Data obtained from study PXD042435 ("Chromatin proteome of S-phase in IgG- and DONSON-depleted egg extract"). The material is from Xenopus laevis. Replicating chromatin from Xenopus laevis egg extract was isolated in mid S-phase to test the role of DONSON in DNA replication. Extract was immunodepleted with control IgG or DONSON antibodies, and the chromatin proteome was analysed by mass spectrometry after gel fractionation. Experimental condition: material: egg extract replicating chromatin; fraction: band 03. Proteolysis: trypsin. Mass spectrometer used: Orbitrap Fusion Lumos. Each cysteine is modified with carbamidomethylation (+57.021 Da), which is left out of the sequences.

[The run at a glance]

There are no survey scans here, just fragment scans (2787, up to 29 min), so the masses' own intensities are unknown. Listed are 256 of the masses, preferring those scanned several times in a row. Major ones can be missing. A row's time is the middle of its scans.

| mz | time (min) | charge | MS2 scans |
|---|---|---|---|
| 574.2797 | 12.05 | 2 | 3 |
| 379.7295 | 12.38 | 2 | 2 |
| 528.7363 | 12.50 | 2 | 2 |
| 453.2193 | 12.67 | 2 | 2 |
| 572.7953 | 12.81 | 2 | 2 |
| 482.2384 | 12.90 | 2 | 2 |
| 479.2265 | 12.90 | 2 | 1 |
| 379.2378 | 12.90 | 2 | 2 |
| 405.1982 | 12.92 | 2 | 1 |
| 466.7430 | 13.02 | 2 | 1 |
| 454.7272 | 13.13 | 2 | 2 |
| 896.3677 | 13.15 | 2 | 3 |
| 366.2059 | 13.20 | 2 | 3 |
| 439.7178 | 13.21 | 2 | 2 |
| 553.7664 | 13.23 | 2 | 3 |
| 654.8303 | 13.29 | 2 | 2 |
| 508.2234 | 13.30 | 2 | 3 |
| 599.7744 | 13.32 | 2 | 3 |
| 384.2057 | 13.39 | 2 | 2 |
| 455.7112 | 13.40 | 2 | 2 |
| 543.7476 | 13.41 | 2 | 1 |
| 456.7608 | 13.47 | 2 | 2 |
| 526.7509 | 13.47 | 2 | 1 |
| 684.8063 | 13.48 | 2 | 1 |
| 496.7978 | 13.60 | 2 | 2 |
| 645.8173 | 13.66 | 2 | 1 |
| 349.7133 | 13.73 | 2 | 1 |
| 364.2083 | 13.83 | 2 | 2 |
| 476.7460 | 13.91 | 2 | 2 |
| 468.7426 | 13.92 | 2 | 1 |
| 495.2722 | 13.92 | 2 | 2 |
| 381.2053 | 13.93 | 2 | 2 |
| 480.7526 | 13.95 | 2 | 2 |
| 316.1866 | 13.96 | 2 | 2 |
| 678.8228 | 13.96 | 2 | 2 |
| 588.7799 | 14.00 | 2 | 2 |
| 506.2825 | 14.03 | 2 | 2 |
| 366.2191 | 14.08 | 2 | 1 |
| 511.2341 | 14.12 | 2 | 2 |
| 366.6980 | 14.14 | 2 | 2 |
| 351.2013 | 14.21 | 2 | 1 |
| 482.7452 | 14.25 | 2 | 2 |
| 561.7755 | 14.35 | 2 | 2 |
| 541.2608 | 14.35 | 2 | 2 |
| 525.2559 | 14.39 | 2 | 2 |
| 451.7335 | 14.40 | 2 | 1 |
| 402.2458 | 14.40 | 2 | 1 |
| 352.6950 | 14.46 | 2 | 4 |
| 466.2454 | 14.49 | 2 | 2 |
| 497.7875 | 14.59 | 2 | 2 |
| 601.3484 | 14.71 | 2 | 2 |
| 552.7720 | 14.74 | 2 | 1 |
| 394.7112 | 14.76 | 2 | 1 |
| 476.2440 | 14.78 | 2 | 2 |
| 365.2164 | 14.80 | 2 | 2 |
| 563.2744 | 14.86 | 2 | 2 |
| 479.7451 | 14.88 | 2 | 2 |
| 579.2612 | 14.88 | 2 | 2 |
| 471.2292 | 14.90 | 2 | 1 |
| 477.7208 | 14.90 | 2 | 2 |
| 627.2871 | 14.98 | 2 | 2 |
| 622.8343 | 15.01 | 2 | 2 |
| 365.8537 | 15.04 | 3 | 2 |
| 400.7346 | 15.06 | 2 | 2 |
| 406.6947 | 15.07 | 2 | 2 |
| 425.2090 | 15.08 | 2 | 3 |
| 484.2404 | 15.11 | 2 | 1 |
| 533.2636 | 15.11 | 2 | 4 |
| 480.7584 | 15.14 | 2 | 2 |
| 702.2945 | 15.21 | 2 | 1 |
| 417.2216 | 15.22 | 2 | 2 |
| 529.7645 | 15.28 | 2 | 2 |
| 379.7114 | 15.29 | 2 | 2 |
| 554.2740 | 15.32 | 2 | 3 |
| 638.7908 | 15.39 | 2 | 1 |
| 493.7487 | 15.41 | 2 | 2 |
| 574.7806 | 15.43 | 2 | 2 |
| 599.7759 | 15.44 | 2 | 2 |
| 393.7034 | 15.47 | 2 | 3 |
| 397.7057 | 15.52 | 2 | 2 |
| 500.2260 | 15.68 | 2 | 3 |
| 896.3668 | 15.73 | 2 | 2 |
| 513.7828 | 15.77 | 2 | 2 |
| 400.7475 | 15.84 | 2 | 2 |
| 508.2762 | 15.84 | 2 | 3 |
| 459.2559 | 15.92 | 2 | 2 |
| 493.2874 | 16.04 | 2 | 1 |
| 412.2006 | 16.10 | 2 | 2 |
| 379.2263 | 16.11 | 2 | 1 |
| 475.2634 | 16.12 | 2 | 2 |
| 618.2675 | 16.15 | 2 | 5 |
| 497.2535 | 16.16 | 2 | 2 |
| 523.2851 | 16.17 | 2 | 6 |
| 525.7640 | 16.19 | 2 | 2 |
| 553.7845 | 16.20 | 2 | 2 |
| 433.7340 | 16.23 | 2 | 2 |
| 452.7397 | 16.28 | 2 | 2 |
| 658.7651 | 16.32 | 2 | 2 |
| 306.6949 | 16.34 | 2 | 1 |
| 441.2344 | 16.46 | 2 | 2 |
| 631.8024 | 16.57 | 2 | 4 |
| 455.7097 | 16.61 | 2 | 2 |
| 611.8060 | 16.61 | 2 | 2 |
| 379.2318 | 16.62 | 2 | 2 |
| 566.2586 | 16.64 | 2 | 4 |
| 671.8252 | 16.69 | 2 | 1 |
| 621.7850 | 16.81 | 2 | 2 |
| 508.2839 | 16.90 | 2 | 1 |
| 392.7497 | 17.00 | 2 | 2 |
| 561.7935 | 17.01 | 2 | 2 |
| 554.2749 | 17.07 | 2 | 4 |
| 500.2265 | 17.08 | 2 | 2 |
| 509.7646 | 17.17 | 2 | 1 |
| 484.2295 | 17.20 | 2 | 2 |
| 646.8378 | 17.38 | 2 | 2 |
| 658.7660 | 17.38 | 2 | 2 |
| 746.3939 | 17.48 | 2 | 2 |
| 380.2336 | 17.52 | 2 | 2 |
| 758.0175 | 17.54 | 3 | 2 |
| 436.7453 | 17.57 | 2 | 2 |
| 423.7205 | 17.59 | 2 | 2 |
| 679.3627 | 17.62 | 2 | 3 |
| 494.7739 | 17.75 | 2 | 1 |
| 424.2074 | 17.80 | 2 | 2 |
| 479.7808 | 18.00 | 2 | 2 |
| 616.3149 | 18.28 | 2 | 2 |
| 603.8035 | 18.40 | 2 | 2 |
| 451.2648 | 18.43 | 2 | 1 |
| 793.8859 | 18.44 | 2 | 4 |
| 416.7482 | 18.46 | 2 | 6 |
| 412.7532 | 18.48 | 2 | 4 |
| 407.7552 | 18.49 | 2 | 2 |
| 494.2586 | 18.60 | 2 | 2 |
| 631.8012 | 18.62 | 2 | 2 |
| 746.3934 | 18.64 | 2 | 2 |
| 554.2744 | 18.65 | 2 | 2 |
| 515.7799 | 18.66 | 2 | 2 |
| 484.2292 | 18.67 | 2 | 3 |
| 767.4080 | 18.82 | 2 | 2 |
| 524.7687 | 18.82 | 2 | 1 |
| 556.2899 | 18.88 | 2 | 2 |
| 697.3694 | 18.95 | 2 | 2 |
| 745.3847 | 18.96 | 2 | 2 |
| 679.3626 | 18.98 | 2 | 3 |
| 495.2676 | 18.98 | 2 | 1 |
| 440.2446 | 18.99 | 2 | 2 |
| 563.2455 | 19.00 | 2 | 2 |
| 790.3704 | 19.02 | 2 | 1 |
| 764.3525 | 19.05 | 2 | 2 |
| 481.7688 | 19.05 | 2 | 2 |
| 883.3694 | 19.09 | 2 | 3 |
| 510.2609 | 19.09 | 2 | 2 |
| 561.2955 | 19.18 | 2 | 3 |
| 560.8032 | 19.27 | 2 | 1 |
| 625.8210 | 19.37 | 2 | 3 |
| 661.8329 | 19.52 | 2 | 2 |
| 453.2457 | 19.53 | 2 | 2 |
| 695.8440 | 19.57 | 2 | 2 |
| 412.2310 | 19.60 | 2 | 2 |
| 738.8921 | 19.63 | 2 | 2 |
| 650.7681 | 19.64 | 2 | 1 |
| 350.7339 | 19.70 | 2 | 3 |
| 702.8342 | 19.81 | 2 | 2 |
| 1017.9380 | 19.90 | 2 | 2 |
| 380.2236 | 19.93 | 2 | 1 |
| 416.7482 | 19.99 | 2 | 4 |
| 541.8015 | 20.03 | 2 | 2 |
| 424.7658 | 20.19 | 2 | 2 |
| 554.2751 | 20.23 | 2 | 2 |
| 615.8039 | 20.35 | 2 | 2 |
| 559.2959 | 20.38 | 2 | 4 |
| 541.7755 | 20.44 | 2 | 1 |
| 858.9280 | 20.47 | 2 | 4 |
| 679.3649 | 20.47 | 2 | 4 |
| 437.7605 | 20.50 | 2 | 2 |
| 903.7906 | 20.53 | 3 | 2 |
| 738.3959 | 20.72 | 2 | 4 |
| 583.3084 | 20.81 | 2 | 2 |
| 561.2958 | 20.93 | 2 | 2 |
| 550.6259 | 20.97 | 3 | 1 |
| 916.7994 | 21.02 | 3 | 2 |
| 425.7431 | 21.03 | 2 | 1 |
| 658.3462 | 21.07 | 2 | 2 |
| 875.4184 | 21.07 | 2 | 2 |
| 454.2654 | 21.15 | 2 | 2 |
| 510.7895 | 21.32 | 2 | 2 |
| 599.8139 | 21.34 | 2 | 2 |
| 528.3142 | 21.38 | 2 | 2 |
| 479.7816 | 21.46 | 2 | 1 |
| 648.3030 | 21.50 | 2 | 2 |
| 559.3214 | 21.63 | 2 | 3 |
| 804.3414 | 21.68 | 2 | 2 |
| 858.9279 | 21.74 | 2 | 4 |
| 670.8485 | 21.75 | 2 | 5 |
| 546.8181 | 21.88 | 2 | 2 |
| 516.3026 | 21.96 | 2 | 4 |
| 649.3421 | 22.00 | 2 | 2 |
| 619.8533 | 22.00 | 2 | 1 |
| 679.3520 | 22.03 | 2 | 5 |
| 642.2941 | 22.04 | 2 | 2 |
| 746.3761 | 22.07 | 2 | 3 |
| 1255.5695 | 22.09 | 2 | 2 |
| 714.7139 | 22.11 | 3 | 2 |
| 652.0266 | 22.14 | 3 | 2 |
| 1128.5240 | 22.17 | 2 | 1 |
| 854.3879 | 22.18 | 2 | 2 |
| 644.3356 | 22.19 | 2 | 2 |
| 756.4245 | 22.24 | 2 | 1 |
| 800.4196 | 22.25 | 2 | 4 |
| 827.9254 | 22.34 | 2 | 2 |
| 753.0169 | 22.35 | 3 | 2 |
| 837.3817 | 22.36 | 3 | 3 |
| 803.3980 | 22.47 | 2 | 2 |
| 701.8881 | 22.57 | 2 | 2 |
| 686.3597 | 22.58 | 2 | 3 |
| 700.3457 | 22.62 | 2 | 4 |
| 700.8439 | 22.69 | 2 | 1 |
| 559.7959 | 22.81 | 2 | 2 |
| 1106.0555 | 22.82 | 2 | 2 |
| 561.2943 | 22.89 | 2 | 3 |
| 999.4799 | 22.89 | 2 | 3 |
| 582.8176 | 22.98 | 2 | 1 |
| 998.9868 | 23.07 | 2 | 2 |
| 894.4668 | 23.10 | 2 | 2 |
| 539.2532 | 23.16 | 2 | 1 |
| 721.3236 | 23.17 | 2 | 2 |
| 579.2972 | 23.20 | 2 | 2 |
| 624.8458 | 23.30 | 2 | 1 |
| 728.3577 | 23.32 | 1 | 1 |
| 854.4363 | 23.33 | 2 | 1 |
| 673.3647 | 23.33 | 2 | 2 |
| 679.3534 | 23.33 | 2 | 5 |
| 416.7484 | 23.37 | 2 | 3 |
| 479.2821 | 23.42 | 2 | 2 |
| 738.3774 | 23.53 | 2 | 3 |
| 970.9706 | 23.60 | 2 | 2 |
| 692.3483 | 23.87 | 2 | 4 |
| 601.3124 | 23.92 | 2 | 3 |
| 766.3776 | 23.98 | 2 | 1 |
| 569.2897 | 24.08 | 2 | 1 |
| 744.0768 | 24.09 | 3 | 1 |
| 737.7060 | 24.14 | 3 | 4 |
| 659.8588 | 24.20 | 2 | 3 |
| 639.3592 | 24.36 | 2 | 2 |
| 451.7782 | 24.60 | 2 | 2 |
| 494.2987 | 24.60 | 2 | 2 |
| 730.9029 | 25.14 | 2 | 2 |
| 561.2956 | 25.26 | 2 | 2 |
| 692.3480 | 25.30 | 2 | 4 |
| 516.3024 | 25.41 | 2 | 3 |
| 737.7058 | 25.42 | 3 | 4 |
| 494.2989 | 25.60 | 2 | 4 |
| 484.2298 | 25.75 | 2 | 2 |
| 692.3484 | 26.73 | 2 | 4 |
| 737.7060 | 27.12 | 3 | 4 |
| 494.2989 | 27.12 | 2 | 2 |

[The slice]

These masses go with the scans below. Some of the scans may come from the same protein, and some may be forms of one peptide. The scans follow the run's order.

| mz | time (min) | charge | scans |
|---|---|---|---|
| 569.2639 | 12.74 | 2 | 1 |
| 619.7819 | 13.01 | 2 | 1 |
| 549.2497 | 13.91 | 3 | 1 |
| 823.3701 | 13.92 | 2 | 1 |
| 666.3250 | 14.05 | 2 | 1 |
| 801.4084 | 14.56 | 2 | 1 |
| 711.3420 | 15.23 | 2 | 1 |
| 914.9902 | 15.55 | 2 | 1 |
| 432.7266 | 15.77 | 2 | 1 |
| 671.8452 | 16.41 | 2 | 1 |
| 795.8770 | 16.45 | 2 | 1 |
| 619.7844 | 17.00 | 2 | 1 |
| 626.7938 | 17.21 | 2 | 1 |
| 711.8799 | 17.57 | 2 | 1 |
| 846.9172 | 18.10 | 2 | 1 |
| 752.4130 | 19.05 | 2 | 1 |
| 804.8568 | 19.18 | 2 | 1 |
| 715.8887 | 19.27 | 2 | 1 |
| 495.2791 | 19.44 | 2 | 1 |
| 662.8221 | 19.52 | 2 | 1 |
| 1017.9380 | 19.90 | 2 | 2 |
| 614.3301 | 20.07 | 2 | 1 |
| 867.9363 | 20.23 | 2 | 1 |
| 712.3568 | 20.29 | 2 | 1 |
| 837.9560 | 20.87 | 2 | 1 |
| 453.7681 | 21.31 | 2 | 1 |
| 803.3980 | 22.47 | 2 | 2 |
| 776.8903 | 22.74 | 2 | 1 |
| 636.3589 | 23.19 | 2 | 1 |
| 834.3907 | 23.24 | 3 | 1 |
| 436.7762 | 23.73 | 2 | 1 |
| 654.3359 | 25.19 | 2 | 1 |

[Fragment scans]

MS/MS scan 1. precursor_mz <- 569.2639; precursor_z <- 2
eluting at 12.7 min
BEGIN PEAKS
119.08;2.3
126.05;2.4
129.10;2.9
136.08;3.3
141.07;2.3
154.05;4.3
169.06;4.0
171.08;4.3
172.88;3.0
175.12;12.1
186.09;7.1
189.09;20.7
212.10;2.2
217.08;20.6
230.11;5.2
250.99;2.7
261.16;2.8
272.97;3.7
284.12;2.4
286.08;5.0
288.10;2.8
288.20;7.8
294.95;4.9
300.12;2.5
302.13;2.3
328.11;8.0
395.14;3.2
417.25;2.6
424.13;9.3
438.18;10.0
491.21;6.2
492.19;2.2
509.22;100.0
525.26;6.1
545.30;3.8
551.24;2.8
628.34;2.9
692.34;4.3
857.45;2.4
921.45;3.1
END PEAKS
Fragment annotation:
175.12  y1
189.09  a2
217.08  b2
288.20  y2
300.12  b3-H2O
417.25  y3
545.30  y4
628.34  y5-CH4SO
692.34  y5
857.45  y7-CH4SO
921.45  y7
Peptide matches:
#1 SETQM[Oxidation]QEIR, very likely
Protein: Nuclear pore complex protein Nup214 (nup214.L, Q9PVZ2)

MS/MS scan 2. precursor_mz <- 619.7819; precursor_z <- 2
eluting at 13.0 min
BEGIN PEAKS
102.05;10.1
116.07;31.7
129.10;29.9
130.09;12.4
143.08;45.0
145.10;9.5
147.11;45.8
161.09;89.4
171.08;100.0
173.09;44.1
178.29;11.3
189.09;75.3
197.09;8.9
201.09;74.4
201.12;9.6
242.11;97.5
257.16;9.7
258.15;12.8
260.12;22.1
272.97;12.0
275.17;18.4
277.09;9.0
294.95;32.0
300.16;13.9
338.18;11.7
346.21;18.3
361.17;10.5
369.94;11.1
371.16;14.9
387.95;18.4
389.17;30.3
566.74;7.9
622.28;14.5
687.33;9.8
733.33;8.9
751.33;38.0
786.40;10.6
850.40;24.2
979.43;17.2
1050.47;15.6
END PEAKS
Fragment annotation:
102.05  immonium E
129.10  y1-H2O
130.09  y1-NH3
145.10  int(TA-CO)
147.11  y1
161.09  a2
171.08  b2-H2O
173.09  int(TA)
189.09  b2
201.09  int(AE)
242.11  b3-H2O
257.16  y2-H2O
258.15  y2-NH3
260.12  b3
275.17  y2
277.09  int(EM[Oxidation])
300.16  int(AEV)
346.21  y3
361.17  a4
371.16  b4-H2O
389.17  b4
622.28  y5
687.33  y6-CH4SO
733.33  y6-H2O
751.33  y6
786.40  y7-CH4SO
850.40  y7
979.43  y8
1050.47  y9
Peptide matches:
#1 STAEVEM[Oxidation]EAQK, near certain
Protein: Nuclear mitotic apparatus protein 1 S homeolog isoform X1 (numa1.S, A0A1L8HBI9)

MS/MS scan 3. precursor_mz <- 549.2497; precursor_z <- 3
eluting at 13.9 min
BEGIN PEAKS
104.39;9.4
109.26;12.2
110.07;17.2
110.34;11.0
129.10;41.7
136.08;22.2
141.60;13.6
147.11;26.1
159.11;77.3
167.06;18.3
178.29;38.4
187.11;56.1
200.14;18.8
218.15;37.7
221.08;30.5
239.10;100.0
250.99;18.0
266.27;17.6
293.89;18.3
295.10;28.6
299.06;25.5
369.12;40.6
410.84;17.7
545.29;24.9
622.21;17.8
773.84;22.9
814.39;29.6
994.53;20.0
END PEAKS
Fragment annotation:
110.07  immonium H
129.10  y1-H2O
136.08  immonium Y
147.11  y1
159.11  a2
187.11  b2
200.14  y2-H2O
218.15  y2
545.29  y5
773.84  y14++
814.39  y8
Peptide matches:
#1 VSEESHYGPDTPEAK, very likely
Protein: Nuclear mitotic apparatus protein 1 S homeolog isoform X1 (numa1.S, A0A1L8HBI9)

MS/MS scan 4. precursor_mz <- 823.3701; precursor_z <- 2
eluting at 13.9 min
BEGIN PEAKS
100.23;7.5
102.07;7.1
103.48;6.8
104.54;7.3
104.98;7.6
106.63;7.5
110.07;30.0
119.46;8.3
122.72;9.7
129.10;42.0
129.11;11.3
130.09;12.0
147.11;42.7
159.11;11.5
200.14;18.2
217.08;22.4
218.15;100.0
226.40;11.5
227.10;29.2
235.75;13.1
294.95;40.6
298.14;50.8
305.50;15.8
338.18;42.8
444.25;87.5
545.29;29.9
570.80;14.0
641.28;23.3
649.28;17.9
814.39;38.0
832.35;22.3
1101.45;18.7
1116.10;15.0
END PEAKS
The same neutral mass as scan 3, at another charge and at about the same time. Recurring here: scan 3's y1, y2, y5 and y8.
Fragment annotation:
110.07  immonium H
129.10  y1-H2O
130.09  y1-NH3
147.11  y1
159.11  a2
200.14  y2-H2O
217.08  int(SE)
218.15  y2
227.10  int(PE)
298.14  b3-H2O
444.25  y4
545.29  y5
814.39  y8
832.35  b7
1101.45  b10
Peptide matches:
#1 VSEESHYGPDTPEAK, very likely
Protein: Nuclear mitotic apparatus protein 1 S homeolog isoform X1 (numa1.S, A0A1L8HBI9)

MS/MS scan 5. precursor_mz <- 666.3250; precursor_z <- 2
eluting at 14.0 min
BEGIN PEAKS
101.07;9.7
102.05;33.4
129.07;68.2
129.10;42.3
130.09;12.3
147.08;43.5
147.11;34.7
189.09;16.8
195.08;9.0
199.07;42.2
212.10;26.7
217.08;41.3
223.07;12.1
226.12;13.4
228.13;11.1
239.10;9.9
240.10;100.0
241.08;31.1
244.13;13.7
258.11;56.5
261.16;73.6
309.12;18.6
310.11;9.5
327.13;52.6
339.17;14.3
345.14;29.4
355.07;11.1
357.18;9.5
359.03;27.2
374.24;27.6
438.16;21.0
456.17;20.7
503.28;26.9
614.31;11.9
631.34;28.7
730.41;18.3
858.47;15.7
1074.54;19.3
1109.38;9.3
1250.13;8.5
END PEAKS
Fragment annotation:
101.07  immonium Q
102.05  a1
129.10  y1-H2O
130.09  y1-NH3
147.11  y1
189.09  int(SE-CO)
199.07  int(SE-H2O)
217.08  int(SE)
228.13  int(QV)
240.10  b2-H2O
241.08  b2-NH3
244.13  y2-NH3
258.11  b2
261.16  y2
327.13  b3-H2O
339.17  int(EQV-H2O)
345.14  b3
357.18  int(EQV)
374.24  y3
456.17  b4-H2O
503.28  y4
614.31  y5-NH3
631.34  y5
730.41  y6
858.47  y7
1074.54  y9
Peptide matches:
#1 EQSEQVQELNK, near certain
Protein: Nuclear mitotic apparatus protein 1 S homeolog isoform X1 (numa1.S, A0A1L8HBI9)

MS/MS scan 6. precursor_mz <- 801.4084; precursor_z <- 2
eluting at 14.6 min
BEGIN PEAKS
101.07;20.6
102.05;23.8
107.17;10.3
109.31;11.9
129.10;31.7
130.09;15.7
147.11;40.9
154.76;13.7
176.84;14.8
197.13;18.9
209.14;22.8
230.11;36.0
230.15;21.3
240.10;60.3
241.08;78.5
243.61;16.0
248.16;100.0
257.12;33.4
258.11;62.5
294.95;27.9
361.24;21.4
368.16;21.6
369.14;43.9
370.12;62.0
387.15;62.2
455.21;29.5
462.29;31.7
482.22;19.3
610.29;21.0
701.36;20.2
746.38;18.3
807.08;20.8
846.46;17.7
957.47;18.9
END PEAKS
Fragment annotation:
101.07  a1
102.05  immonium E
129.10  y1-H2O
130.09  y1-NH3
147.11  y1
230.11  a2
230.15  y2-H2O
240.10  b2-H2O
241.08  b2-NH3
248.16  y2
257.12  int(QQ)
258.11  b2
361.24  y3
369.14  b3-H2O
370.12  b3-NH3
387.15  b3
462.29  y4
482.22  b4-H2O
610.29  b5-H2O
846.46  y7
Peptide matches:
#1 QEEIQQQQQTITK, near certain
Protein: Nuclear mitotic apparatus protein 1 S homeolog isoform X1 (numa1.S, A0A1L8HBI9)

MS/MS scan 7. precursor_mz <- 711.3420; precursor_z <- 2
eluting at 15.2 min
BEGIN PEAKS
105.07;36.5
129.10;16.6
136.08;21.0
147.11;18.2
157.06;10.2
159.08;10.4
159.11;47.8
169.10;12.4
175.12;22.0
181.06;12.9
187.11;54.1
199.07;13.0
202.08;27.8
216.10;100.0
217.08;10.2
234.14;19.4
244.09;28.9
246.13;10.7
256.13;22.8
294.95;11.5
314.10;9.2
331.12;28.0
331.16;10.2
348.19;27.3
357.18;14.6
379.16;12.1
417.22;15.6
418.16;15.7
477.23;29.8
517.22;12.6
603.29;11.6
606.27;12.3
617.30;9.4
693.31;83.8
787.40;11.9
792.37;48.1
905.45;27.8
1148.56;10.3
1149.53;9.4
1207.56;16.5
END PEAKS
Fragment annotation:
129.10  y1-H2O
147.11  y1
159.11  a2
169.10  b2-H2O
187.11  b2
199.07  int(SE-H2O)
202.08  int(SN)
216.10  int(NE-CO)
217.08  int(SE)
234.14  y2
244.09  int(NE)
256.13  b3-H2O
331.12  int(SNE)
331.16  y3-NH3
348.19  y3
357.18  int(NEL)
418.16  int(SSNE)
477.23  y4
517.22  b5
606.27  y5
693.31  y6
792.37  y7
905.45  y8
Peptide matches:
#1 VSSNELVSEENSK, near certain
Protein: Nuclear mitotic apparatus protein 1 S homeolog isoform X1 (numa1.S, A0A1L8HBI9)

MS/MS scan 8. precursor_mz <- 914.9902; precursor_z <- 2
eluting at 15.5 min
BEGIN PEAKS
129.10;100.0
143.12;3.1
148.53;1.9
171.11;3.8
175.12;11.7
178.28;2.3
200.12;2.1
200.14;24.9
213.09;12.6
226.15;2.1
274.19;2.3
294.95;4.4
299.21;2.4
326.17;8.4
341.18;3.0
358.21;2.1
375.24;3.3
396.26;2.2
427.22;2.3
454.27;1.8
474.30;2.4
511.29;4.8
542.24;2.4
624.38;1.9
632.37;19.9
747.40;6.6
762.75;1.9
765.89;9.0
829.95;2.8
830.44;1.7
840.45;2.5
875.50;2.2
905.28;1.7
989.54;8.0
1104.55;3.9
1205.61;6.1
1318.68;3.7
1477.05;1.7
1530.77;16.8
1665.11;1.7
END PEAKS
Fragment annotation:
143.12  a2
171.11  b2
175.12  y1
200.14  int(AK)
213.09  int(PD)
226.15  int(KP)
274.19  y2
299.21  b3
326.17  int(PDI)
341.18  int(KPD)
358.21  y3-NH3
375.24  y3
396.26  b4
427.22  int(PDIT)
454.27  int(KPDI)
474.30  y4
511.29  b5
624.38  b6
632.37  y6
747.40  y7
765.89  y14++
829.95  y15++
840.45  b8
875.50  y8
989.54  y9
1104.55  y10
1205.61  y11
1318.68  y12
1530.77  y14
Peptide matches:
#1 VAKPDITDNKDGTVTVR, near certain
Protein: Filamin-A isoform X1 (LOC108699999, A0A8J1LP05)

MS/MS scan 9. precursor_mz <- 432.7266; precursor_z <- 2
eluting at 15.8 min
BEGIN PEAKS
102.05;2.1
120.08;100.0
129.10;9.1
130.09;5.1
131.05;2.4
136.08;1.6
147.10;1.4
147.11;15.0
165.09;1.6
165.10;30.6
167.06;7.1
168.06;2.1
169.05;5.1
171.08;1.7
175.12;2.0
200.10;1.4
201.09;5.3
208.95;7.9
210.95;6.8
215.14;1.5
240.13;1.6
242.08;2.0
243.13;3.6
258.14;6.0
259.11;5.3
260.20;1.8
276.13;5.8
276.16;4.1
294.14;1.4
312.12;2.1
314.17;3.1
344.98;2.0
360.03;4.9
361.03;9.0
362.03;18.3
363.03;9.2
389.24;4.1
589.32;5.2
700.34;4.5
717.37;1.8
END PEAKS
Fragment annotation:
102.05  immonium E
120.08  immonium F
129.10  y1-H2O
130.09  y1-NH3
147.11  y1
200.10  int(QA)
201.09  int(AE)
215.14  int(EL-CO)
243.13  int(EL)
258.14  y2-H2O
259.11  b2-NH3
276.13  b2
276.16  y2
314.17  int(AEL)
389.24  y3
589.32  y5
700.34  y6-NH3
717.37  y6
Peptide matches:
#1 FQAELEK, near certain
Protein: Nuclear mitotic apparatus protein 1 S homeolog isoform X1 (numa1.S, A0A1L8HBI9)

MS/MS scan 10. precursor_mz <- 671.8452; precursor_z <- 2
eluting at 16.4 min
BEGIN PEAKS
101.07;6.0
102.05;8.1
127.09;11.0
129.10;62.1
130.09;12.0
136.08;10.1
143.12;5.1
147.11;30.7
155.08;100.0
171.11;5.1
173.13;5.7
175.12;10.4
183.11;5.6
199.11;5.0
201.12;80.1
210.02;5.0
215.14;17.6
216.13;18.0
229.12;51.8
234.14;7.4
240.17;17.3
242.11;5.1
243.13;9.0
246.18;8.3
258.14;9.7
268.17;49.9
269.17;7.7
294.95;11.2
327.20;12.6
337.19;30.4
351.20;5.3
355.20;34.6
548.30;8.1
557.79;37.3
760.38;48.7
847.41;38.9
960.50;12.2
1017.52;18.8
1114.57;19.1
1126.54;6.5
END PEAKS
Fragment annotation:
102.05  immonium E
127.09  int(PG-CO)
129.10  y1-H2O
130.09  y1-NH3
143.12  int(GL-CO)
147.11  y1
155.08  int(PG)
171.11  int(GL)
201.12  a2
229.12  b2
246.18  y2
258.14  int(GLS)
268.17  int(PGL)
355.20  int(PGLS)
548.30  y5
557.79  y11++
760.38  y7
847.41  y8
960.50  y9
1017.52  y10
1114.57  y11
Peptide matches:
#1 VEPGLSPDNSTVK, near certain
Protein: Filamin-A isoform X1 (LOC108699999, A0A8J1LP05)

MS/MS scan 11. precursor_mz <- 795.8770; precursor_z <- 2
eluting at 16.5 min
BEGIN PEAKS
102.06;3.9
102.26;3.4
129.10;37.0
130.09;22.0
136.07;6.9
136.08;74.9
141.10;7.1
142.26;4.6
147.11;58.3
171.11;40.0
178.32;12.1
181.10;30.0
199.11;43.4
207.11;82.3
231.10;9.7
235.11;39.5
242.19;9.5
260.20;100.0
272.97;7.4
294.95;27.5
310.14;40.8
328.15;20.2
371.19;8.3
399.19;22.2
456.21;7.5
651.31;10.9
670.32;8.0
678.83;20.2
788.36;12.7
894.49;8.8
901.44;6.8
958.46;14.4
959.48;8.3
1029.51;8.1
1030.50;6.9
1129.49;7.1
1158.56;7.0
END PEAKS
Fragment annotation:
102.06  immonium E
129.10  y1-H2O
130.09  y1-NH3
136.08  immonium Y
147.11  y1
171.11  int(GL)
181.10  int(PT-H2O)
199.11  int(PT)
207.11  a2
231.10  int(TE)
235.11  b2
242.19  y2-H2O
260.20  y2
310.14  int(PTE-H2O)
328.15  int(PTE)
371.19  int(EAGL)
399.19  int(APTE)
456.21  int(PTEAG)
651.31  y5
678.83  y12++
788.36  y6
901.44  y7
958.46  y8
1029.51  y9
1158.56  y10
Peptide matches:
#1 YAPTEAGLHEM[Oxidation]DIK, near certain
Protein: Filamin-A isoform X1 (LOC108699999, A0A8J1LP05)

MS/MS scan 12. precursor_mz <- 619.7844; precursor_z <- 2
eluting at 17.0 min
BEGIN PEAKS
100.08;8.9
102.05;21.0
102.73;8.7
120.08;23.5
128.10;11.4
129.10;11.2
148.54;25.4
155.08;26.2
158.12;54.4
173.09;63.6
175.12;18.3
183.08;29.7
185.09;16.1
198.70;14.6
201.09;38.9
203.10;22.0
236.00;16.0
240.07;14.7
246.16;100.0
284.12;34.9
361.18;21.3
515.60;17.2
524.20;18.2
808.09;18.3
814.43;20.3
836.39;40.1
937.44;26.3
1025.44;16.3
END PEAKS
Fragment annotation:
102.05  a1
120.08  immonium F
173.09  a2
175.12  y1
183.08  b2-H2O
185.09  int(TT-H2O)
201.09  b2
203.10  int(TT)
246.16  y2
284.12  b3-H2O
361.18  y3
836.39  y7
937.44  y8
Peptide matches:
#1 EATTDFNVDAR, near certain
Protein: a variant or close relative of Filamin-A isoform X1 (LOC108699999, A0A8J1LP05)

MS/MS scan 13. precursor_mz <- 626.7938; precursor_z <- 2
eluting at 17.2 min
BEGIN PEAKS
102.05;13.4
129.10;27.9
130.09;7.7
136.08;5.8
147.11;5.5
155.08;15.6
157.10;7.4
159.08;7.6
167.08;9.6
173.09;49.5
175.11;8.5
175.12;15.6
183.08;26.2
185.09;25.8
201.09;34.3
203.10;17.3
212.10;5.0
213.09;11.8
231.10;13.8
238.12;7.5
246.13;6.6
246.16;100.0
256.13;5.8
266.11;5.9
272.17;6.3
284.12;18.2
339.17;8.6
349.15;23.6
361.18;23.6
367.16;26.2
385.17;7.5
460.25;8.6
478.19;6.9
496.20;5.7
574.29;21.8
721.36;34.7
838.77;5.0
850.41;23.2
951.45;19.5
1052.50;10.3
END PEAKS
Fragment annotation:
102.05  a1
173.09  a2
175.12  y1
183.08  b2-H2O
185.09  int(TT-H2O)
201.09  b2
203.10  int(TT)
213.09  int(TE-H2O)
231.10  int(TE)
246.16  y2
284.12  b3-H2O
361.18  y3
385.17  b4-H2O
460.25  y4
574.29  y5
721.36  y6
850.41  y7
951.45  y8
1052.50  y9
Peptide matches:
#1 EATTEFNVDAR, near certain
Protein: Filamin-A isoform X1 (LOC108699999, A0A8J1LP05)

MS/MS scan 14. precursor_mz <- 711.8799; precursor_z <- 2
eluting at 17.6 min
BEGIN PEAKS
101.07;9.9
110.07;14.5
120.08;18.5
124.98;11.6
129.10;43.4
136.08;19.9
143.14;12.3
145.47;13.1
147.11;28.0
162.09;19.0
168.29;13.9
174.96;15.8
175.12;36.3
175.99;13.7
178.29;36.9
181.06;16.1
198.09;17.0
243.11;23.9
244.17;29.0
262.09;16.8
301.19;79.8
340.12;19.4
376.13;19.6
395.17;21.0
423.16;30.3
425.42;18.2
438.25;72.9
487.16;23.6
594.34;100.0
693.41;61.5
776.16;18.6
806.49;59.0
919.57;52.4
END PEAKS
Fragment annotation:
101.07  a2
110.07  immonium H
129.10  y1-H2O
147.11  y1
243.11  b3
244.17  y2
262.09  int(NM[Oxidation])
301.19  y3
340.12  b4-NH3
376.13  int(NNM[Oxidation])
438.25  y4
487.16  b5-NH3
594.34  y6
693.41  y7
806.49  y8
919.57  y9
Peptide matches:
#1 AGNNM[Oxidation]LLVGVHGPK, near certain
Protein: Filamin-A isoform X1 (LOC108699999, A0A8J1LP05)

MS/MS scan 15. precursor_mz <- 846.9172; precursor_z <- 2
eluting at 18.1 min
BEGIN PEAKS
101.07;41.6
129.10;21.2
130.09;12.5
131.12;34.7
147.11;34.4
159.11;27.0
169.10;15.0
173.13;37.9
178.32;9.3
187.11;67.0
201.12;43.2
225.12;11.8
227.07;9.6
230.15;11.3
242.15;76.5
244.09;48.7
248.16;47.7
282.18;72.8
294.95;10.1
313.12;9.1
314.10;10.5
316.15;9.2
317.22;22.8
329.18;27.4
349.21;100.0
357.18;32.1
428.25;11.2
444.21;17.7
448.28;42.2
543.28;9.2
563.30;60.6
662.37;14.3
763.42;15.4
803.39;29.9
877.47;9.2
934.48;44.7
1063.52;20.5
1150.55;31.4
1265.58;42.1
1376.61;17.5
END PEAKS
Fragment annotation:
101.07  immonium Q
129.10  y1-H2O
130.09  y1-NH3
147.11  y1
159.11  a2
169.10  b2-H2O
173.13  int(SL-CO)
187.11  b2
201.12  int(SL)
230.15  y2-H2O
242.15  int(LQ)
244.09  int(QD)
248.16  y2
282.18  b3-H2O
316.15  int(TVD)
329.18  int(SLQ)
349.21  y3
357.18  int(LQD)
428.25  b4
444.21  int(SLQD)
448.28  y4
543.28  b5
563.30  y5
662.37  y6
763.42  y7
877.47  y8
934.48  y9
1063.52  y10
1150.55  y11
1265.58  y12
1376.61  y13-NH3
Peptide matches:
#1 VSLQDSEGNTVDVTTK, near certain
Protein: Filamin-A isoform X1 (LOC108699999, A0A8J1LP05)

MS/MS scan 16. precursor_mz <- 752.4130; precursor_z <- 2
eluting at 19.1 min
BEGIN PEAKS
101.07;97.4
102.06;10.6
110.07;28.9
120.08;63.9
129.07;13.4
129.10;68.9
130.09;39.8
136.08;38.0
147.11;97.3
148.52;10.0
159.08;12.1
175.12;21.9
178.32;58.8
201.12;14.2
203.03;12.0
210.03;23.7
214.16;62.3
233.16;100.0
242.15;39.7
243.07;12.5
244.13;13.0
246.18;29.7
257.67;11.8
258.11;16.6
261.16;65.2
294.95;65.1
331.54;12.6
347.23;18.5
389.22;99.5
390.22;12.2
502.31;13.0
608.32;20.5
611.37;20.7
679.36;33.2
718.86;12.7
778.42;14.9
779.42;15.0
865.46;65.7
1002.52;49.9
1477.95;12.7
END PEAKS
Fragment annotation:
101.07  immonium Q
110.07  immonium H
120.08  immonium F
129.10  y1-H2O
130.09  y1-NH3
147.11  y1
159.08  int(AS)
201.12  int(TV)
214.16  int(LQ-CO)
233.16  a2
242.15  int(LQ)
246.18  y2
261.16  b2
347.23  y3
389.22  b3
502.31  b4
608.32  y6
679.36  y7
778.42  y8
865.46  y9
1002.52  y10
Peptide matches:
#1 FLQLHSVASSSTVK, near certain
Protein: Nuclear mitotic apparatus protein 1 S homeolog isoform X1 (numa1.S, A0A1L8HBI9)

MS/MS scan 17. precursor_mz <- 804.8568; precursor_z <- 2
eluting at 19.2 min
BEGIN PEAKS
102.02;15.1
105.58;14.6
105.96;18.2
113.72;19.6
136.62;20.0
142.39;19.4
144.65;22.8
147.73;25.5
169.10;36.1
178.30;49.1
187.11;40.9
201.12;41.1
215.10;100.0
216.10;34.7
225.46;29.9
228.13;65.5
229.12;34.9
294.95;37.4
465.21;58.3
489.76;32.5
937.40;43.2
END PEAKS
Fragment annotation:
187.11  a2
215.10  b2
465.21  y4
937.40  y8
Peptide matches:
#1 VDINTEDLEDGTCK, toss-up
Protein: Filamin-A isoform X1 (LOC108699999, A0A8J1LP05), if the peptide is right

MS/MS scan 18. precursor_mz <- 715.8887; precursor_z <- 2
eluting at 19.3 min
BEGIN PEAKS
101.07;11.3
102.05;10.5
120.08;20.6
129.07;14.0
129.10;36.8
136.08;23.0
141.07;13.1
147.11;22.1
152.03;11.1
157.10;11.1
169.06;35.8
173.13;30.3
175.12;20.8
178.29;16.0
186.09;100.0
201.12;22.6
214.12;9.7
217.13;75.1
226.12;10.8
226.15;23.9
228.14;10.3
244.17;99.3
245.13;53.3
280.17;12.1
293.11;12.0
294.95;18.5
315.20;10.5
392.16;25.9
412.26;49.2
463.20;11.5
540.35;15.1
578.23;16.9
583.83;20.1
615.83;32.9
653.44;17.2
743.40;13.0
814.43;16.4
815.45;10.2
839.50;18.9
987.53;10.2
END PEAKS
Fragment annotation:
120.08  immonium F
129.10  y1-H2O
147.11  y1
173.13  a2
201.12  b2
226.15  y2-H2O
244.17  y2
280.17  b3-H2O
315.20  y3
392.16  int(PFM[Oxidation])
412.26  y4
463.20  int(PFM[Oxidation]A)
540.35  y5
578.23  int(PFM[Oxidation]AD)
583.83  y11-CH4SO++
615.83  y11++
839.50  y8
Peptide matches:
#1 LSPFM[Oxidation]ADIKPAPK, near certain
Protein: Filamin-A isoform X1 (LOC108699999, A0A8J1LP05)

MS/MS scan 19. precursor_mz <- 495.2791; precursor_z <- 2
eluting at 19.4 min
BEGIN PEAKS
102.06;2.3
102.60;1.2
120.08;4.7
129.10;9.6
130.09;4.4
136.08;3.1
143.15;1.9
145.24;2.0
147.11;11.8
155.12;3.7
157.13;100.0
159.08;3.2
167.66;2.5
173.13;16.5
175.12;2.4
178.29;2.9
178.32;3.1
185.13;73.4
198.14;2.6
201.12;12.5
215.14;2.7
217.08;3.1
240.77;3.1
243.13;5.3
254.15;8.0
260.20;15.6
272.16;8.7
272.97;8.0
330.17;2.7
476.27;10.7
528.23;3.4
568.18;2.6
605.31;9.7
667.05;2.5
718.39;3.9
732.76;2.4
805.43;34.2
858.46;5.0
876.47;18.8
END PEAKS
Fragment annotation:
102.06  immonium E
129.10  y1-H2O
130.09  y1-NH3
147.11  y1
157.13  a2
159.08  int(AS)
173.13  int(SL-CO)
185.13  b2
201.12  int(SL)
215.14  int(LE-CO)
217.08  int(ES)
243.13  int(LE)
254.15  b3-H2O
260.20  y2
272.16  b3
330.17  int(SLE)
476.27  y4
605.31  y5
718.39  y6
805.43  y7
858.46  y8-H2O
876.47  y8
Peptide matches:
#1 IASLESELK, near certain
Protein: Nuclear mitotic apparatus protein 1 S homeolog isoform X1 (numa1.S, A0A1L8HBI9)

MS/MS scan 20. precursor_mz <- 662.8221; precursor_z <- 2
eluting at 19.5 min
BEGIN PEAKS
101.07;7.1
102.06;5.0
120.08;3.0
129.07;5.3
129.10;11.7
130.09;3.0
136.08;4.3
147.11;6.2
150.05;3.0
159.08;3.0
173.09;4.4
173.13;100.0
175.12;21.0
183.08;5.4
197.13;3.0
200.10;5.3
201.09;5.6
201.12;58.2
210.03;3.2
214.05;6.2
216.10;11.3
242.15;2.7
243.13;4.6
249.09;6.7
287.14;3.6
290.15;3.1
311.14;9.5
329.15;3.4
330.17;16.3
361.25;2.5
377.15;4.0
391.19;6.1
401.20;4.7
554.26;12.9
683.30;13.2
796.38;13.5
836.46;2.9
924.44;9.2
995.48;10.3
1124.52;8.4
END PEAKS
Fragment annotation:
101.07  immonium Q
102.06  immonium E
136.08  immonium Y
173.09  int(EA-CO)
173.13  a2
175.12  y1
183.08  int(EA-H2O)
200.10  int(AQ)
201.09  int(EA)
201.12  b2
242.15  int(QL)
243.13  int(LE)
290.15  y2
311.14  int(EAQ-H2O)
329.15  int(EAQ)
330.17  b3
391.19  y3
401.20  b4
554.26  y4
683.30  y5
796.38  y6
924.44  y7
995.48  y8
1124.52  y9
Peptide matches:
#1 SLEAQLEYTDR, near certain
Protein: Nuclear mitotic apparatus protein 1 S homeolog isoform X1 (numa1.S, A0A1L8HBI9)

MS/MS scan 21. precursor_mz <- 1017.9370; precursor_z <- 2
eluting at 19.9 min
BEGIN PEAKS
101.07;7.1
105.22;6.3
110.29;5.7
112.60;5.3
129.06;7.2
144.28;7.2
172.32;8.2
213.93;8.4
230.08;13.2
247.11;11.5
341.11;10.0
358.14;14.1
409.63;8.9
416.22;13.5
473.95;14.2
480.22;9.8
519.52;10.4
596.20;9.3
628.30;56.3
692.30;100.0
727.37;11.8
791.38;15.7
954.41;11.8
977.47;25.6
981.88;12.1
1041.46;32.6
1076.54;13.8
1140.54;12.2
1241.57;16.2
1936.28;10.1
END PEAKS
Fragment annotation:
101.07  immonium Q
230.08  b2
341.11  b3-NH3
358.14  b3
416.22  y4-CH4SO
480.22  y4
628.30  y6-CH4SO
692.30  y6
727.37  y7-CH4SO
791.38  y7
977.47  y9-CH4SO
1041.46  y9
1076.54  y10-CH4SO
1140.54  y10
1241.57  y11
Peptide matches:
#1 DNQDGTYTVSYVPDM[Oxidation]TGR, very likely
Protein: Filamin-A isoform X1 (LOC108699999, A0A8J1LP05)

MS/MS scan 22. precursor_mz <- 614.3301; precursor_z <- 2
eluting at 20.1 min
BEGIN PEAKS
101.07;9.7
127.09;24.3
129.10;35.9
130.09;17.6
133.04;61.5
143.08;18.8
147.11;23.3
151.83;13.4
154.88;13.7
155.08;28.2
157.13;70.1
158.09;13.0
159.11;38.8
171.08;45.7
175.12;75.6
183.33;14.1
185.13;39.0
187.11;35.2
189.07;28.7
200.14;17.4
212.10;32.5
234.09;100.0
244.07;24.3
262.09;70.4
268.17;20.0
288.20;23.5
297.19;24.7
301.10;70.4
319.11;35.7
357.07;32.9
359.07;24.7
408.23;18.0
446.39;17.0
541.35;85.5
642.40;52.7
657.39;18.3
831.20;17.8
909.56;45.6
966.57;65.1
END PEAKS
Fragment annotation:
127.09  int(GP-CO)
133.04  a1
155.08  int(GP)
158.09  y1-NH3
175.12  y1
212.10  int(GPG)
234.09  a2
244.07  b2-H2O
262.09  b2
268.17  int(PGL)
301.10  b3-H2O
319.11  b3
541.35  y5
642.40  y6
909.56  y9
966.57  y10
Peptide matches:
#1 CTGPGLTPGLVR, very likely
Protein: Filamin-A isoform X1 (LOC108699999, A0A8J1LP05)

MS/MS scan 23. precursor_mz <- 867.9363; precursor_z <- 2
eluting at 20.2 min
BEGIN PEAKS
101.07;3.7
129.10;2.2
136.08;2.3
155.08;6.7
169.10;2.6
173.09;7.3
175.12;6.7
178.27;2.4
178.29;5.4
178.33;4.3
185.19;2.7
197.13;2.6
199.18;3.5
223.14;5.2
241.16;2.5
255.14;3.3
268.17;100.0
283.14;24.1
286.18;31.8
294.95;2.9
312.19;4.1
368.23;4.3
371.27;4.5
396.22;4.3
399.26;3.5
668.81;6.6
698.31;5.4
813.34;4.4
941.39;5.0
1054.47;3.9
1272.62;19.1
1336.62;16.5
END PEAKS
Fragment annotation:
101.07  immonium Q
155.08  b2-H2O
173.09  b2
175.12  y1
268.17  b3-H2O
283.14  int(PGQ)
286.18  b3
371.27  a4
396.22  int(LPGQ)
399.26  b4
668.81  y12++
698.31  y6
813.34  y7
941.39  y8
1054.47  y9
1272.62  y12-CH4SO
1336.62  y12
Peptide matches:
#1 ATLLPGQIQDSM[Oxidation]TSTR, near certain
Protein: Nuclear mitotic apparatus protein 1 S homeolog isoform X1 (numa1.S, A0A1L8HBI9)

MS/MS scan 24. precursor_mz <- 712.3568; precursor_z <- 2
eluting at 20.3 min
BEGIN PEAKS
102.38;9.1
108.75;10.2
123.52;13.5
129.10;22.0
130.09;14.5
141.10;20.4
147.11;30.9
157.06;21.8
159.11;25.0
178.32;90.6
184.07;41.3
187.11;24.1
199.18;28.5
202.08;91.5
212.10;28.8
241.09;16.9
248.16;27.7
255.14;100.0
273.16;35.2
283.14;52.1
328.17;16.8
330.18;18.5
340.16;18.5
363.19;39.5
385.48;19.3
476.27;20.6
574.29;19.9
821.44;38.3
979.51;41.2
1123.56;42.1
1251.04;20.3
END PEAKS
Fragment annotation:
129.10  y1-H2O
130.09  y1-NH3
147.11  y1
159.11  int(SV-CO)
184.07  b3-H2O
187.11  int(SV)
202.08  b3
248.16  y2
283.14  b4-H2O
340.16  b5-H2O
363.19  y3
476.27  y4
574.29  int(PFTID)
821.44  y7
979.51  y9
1123.56  y11
Peptide matches:
#1 GGSVGSSAPFTIDTK, near certain
Protein: a variant or close relative of Filamin-A isoform X1 (LOC108699999, A0A8J1LP05)

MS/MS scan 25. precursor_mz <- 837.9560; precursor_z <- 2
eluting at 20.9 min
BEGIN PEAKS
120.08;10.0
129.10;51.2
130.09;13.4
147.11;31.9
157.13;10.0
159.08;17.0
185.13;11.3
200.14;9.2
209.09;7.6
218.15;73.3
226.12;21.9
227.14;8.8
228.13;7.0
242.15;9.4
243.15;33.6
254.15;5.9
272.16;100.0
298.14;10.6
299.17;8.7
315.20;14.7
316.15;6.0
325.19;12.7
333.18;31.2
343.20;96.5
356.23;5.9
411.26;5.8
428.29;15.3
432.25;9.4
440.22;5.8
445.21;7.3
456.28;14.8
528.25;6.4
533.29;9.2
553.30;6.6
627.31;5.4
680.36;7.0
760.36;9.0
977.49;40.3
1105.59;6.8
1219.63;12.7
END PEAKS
Fragment annotation:
120.08  immonium F
129.10  y1-H2O
130.09  y1-NH3
147.11  y1
157.13  int(LA-CO)
159.08  b2
185.13  int(LA)
200.14  y2-H2O
218.15  y2
228.13  int(IN)
242.15  int(GLA)
243.15  int(NK)
254.15  b3-H2O
272.16  b3
298.14  int(PAE)
299.17  int(AIN)
315.20  a4
316.15  y3-NH3
325.19  b4-H2O
333.18  y3
343.20  b4
356.23  int(INK)
428.29  a5
432.25  y4
445.21  int(PAEF)
456.28  b5
533.29  y5
553.30  y10++
680.36  y6
977.49  y9
1105.59  y10
1219.63  y11
Peptide matches:
#1 TGLAINKPAEFTVDAK, near certain
Protein: Filamin-A isoform X1 (LOC108699999, A0A8J1LP05)

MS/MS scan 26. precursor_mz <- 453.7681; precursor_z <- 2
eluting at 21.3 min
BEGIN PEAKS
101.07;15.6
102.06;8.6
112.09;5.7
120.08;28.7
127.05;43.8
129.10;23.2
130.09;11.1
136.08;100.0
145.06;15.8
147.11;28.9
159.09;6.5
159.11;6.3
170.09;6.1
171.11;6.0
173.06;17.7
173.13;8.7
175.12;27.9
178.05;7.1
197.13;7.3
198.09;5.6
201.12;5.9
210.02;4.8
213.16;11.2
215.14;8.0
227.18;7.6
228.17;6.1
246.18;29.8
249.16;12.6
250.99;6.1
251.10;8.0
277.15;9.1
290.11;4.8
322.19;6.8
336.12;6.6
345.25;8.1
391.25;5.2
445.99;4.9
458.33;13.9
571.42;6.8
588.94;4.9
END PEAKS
Fragment annotation:
129.10  y1-H2O
130.09  y1-NH3
136.08  immonium Y
145.06  a2
147.11  y1
173.06  b2
213.16  int(LV)
227.18  int(IL)
228.17  y2-H2O
246.18  y2
249.16  int(YI-CO)
277.15  int(YI)
336.12  b3
345.25  y3
458.33  y4
Peptide matches:
#1 GDYILVVK, likely
#2 GDYLLVVK, long shot
Leucine and isoleucine cannot be told apart here.
Protein: Filamin-A isoform X1 (LOC108699999, A0A8J1LP05)

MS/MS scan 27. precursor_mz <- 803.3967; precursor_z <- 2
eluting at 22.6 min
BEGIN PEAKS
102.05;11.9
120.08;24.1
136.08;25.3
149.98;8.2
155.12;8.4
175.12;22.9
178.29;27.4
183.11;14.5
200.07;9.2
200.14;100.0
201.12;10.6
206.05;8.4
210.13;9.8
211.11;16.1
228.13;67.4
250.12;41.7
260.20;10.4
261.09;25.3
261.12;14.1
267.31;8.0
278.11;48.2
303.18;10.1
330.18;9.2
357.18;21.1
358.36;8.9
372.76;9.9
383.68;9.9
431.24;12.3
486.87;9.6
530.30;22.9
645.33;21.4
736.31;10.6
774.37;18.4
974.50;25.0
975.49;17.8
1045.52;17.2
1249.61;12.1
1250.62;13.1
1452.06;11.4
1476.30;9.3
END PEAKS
Fragment annotation:
102.05  immonium E
120.08  immonium F
175.12  y1
183.11  int(SI-H2O)
200.14  a2
201.12  int(SI)
211.11  b2-NH3
228.13  b2
303.18  y2
357.18  b3
431.24  y3
530.30  y4
645.33  y5
774.37  y6
974.50  y8
1045.52  y9
1249.61  y11
Peptide matches:
#1 NLEGFASIEDVQQR, near certain
Protein: Nuclear pore complex protein Nup214 (nup214.L, Q9PVZ2)

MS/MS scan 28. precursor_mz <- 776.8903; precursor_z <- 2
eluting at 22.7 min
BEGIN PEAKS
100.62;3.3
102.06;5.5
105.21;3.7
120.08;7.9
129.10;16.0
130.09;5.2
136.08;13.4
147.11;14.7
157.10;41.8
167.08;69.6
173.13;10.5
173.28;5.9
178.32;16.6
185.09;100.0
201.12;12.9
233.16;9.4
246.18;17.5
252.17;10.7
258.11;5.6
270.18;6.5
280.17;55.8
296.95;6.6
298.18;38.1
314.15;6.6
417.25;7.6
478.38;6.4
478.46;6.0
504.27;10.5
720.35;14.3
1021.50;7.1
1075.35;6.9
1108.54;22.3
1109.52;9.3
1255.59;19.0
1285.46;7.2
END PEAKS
Fragment annotation:
102.06  immonium E
120.08  immonium F
129.10  y1-H2O
130.09  y1-NH3
147.11  y1
157.10  a2
167.08  b2-H2O
173.13  int(SI-CO)
185.09  b2
201.12  int(SI)
246.18  y2
270.18  a3
280.17  b3-H2O
298.18  b3
504.27  y4
720.35  b7
1021.50  y9
1108.54  y10
1255.59  y11
Peptide matches:
#1 PSIFSSTITDEEVK, likely
#2 PSLFSSTLTDEEVK, long shot
Leucine and isoleucine cannot be told apart here.
Protein: Nuclear mitotic apparatus protein 1 S homeolog isoform X1 (numa1.S, A0A1L8HBI9)

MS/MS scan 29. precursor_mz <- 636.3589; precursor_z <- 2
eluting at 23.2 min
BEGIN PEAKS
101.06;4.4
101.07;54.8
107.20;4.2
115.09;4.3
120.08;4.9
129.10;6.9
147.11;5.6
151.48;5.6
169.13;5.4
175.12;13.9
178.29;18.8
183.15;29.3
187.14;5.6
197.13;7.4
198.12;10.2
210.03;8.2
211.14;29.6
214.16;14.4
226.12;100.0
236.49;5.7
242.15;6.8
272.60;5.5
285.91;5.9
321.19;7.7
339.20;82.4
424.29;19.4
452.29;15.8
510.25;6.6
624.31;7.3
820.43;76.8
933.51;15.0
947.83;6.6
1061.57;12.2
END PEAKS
Fragment annotation:
101.07  immonium Q
120.08  immonium F
169.13  int(PV-CO)
175.12  y1
183.15  a2
197.13  int(PV)
198.12  int(PQ-CO)
211.14  b2
214.16  int(QL-CO)
226.12  int(PQ)
242.15  int(QL)
321.19  b3-H2O
339.20  b3
424.29  a4
452.29  b4
624.31  y5
820.43  y7
933.51  y8
1061.57  y9
Peptide matches:
#1 LPQLPVTNFSR, near certain
Protein: Filamin-A isoform X1 (LOC108699999, A0A8J1LP05)

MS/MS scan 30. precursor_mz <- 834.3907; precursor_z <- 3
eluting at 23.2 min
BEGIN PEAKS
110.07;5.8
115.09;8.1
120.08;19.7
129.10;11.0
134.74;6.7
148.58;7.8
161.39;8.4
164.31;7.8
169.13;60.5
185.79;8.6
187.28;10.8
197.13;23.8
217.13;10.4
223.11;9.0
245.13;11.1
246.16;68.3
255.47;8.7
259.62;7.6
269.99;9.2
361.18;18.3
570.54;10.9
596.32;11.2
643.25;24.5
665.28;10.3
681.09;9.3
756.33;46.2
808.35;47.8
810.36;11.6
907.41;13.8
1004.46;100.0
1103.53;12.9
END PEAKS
Fragment annotation:
110.07  immonium H
120.08  immonium F
169.13  int(VP-CO)
197.13  int(VP)
217.13  int(PF-CO)
245.13  int(PF)
246.16  y2
361.18  y3
643.25  b5
756.33  b6
808.35  y8
907.41  y9
1004.46  y10
1103.53  y11
Peptide matches:
#1 FNDEHIPDSPFVVPVGSTSDDAR, very likely
Protein: Filamin-A isoform X1 (LOC108699999, A0A8J1LP05)

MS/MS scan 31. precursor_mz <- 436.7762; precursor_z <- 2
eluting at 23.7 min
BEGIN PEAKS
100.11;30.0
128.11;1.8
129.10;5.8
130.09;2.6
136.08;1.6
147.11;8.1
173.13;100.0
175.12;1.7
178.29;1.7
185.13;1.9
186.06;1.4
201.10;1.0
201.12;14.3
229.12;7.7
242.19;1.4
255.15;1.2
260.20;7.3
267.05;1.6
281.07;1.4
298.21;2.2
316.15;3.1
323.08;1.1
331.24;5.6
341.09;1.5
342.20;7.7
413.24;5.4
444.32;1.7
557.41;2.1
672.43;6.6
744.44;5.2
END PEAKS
Fragment annotation:
129.10  y1-H2O
130.09  y1-NH3
147.11  y1
173.13  a2
185.13  int(LA)
201.12  b2
229.12  int(LD)
242.19  y2-H2O
260.20  y2
298.21  int(LLA)
316.15  b3
331.24  y3
342.20  int(LDL)
413.24  int(DLLA)
444.32  y4
557.41  y5
672.43  y6
Peptide matches:
#1 SLDLLALK, near certain
Protein: Nuclear mitotic apparatus protein 1 S homeolog isoform X1 (numa1.S, A0A1L8HBI9)

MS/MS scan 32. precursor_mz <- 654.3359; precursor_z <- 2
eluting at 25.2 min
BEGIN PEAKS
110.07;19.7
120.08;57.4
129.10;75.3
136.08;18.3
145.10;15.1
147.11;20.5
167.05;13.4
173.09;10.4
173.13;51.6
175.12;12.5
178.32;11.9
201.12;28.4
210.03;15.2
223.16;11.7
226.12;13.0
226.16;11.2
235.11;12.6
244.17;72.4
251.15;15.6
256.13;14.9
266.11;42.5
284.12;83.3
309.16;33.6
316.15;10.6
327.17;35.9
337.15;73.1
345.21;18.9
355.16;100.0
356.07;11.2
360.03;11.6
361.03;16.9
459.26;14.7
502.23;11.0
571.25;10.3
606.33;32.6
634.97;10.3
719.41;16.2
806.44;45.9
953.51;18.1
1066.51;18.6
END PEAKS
Fragment annotation:
120.08  immonium F
129.10  y1-H2O
145.10  int(AT-CO)
147.11  y1
173.09  int(AT)
173.13  int(SI-CO)
201.12  int(SI)
226.16  y2-H2O
235.11  int(FS)
244.17  y2
256.13  a3
266.11  b3-H2O
284.12  b3
327.17  a4
337.15  b4-H2O
345.21  y3
355.16  b4
459.26  y4
502.23  b5
571.25  b6-H2O
606.33  y5
719.41  y6
806.44  y7
953.51  y8
Peptide matches:
#1 [Gln->pyro-Glu]-QATAFSIFNTPK, near certain
Protein: Nuclear mitotic apparatus protein 1 S homeolog isoform X1 (numa1.S, A0A1L8HBI9)

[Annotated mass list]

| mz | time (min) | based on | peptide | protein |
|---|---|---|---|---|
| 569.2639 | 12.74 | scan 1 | SETQM[Oxidation]QEIR | nup214.L |
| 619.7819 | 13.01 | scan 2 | STAEVEM[Oxidation]EAQK | numa1.S |
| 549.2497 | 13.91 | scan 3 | VSEESHYGPDTPEAK | numa1.S |
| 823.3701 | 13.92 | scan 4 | VSEESHYGPDTPEAK | numa1.S |
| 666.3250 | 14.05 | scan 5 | EQSEQVQELNK | numa1.S |
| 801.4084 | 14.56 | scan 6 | QEEIQQQQQTITK | numa1.S |
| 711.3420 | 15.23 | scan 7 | VSSNELVSEENSK | numa1.S |
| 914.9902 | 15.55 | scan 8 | VAKPDITDNKDGTVTVR | Filamin-A isoform X1 (A0A8J1LP05) |
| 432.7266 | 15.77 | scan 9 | FQAELEK | numa1.S |
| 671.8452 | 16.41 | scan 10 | VEPGLSPDNSTVK | Filamin-A isoform X1 (A0A8J1LP05) |
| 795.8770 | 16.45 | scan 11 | YAPTEAGLHEM[Oxidation]DIK | Filamin-A isoform X1 (A0A8J1LP05) |
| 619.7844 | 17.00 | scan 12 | EATTDFNVDAR | a variant or close relative of Filamin-A isoform X1 (A0A8J1LP05) |
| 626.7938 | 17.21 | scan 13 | EATTEFNVDAR | Filamin-A isoform X1 (A0A8J1LP05) |
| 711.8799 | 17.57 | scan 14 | AGNNM[Oxidation]LLVGVHGPK | Filamin-A isoform X1 (A0A8J1LP05) |
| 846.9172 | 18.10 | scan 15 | VSLQDSEGNTVDVTTK | Filamin-A isoform X1 (A0A8J1LP05) |
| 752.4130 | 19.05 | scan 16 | FLQLHSVASSSTVK | numa1.S |
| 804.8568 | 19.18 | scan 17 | VDINTEDLEDGTCK (uncertain) | Filamin-A isoform X1 (A0A8J1LP05), if the peptide is right |
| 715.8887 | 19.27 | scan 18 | LSPFM[Oxidation]ADIKPAPK | Filamin-A isoform X1 (A0A8J1LP05) |
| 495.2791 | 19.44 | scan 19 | IASLESELK | numa1.S |
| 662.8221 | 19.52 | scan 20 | SLEAQLEYTDR | numa1.S |
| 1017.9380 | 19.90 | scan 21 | DNQDGTYTVSYVPDM[Oxidation]TGR | Filamin-A isoform X1 (A0A8J1LP05) |
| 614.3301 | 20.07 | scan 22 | CTGPGLTPGLVR | Filamin-A isoform X1 (A0A8J1LP05) |
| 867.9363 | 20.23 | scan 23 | ATLLPGQIQDSM[Oxidation]TSTR | numa1.S |
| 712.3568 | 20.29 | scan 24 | GGSVGSSAPFTIDTK | a variant or close relative of Filamin-A isoform X1 (A0A8J1LP05) |
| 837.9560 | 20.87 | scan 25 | TGLAINKPAEFTVDAK | Filamin-A isoform X1 (A0A8J1LP05) |
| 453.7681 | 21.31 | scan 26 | GDYILVVK (I or L uncertain) | Filamin-A isoform X1 (A0A8J1LP05) |
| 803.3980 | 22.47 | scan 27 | NLEGFASIEDVQQR | nup214.L |
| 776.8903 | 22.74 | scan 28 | PSIFSSTITDEEVK (I or L uncertain) | numa1.S |
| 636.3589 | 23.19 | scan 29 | LPQLPVTNFSR | Filamin-A isoform X1 (A0A8J1LP05) |
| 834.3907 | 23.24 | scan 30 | FNDEHIPDSPFVVPVGSTSDDAR | Filamin-A isoform X1 (A0A8J1LP05) |
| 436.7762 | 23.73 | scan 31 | SLDLLALK | numa1.S |
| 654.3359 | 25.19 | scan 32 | [Gln->pyro-Glu]-QATAFSIFNTPK | numa1.S |

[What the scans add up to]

- Scans 1 and 27: 2 peptides of Nuclear pore complex protein Nup214 (nup214.L, Q9PVZ2). These scans cover residues 776-789 and 811-819 of its 2037 residues.
- Scans 2, 3, 4, 5, 6, 7, 9, 16, 19, 20, 23, 28, 31 and 32: 13 peptides of Nuclear mitotic apparatus protein 1 S homeolog isoform X1 (numa1.S, A0A1L8HBI9). These scans cover residues 188-201, 450-460, 714-726, 993-1001, 1091-1098, 1113-1125, 1521-1527, 1672-1682, 1809-1819, 2089-2102, 2113-2128, 2154-2168 and 2209-2220 of its 2302 residues.
- Scans 8, 10, 11, 12, 13, 14, 15, 18, 21, 22, 24, 25, 26, 29 and 30: 15 peptides of Filamin-A isoform X1 (LOC108699999, A0A8J1LP05) or of its close relatives. Scan 17 may belong here too.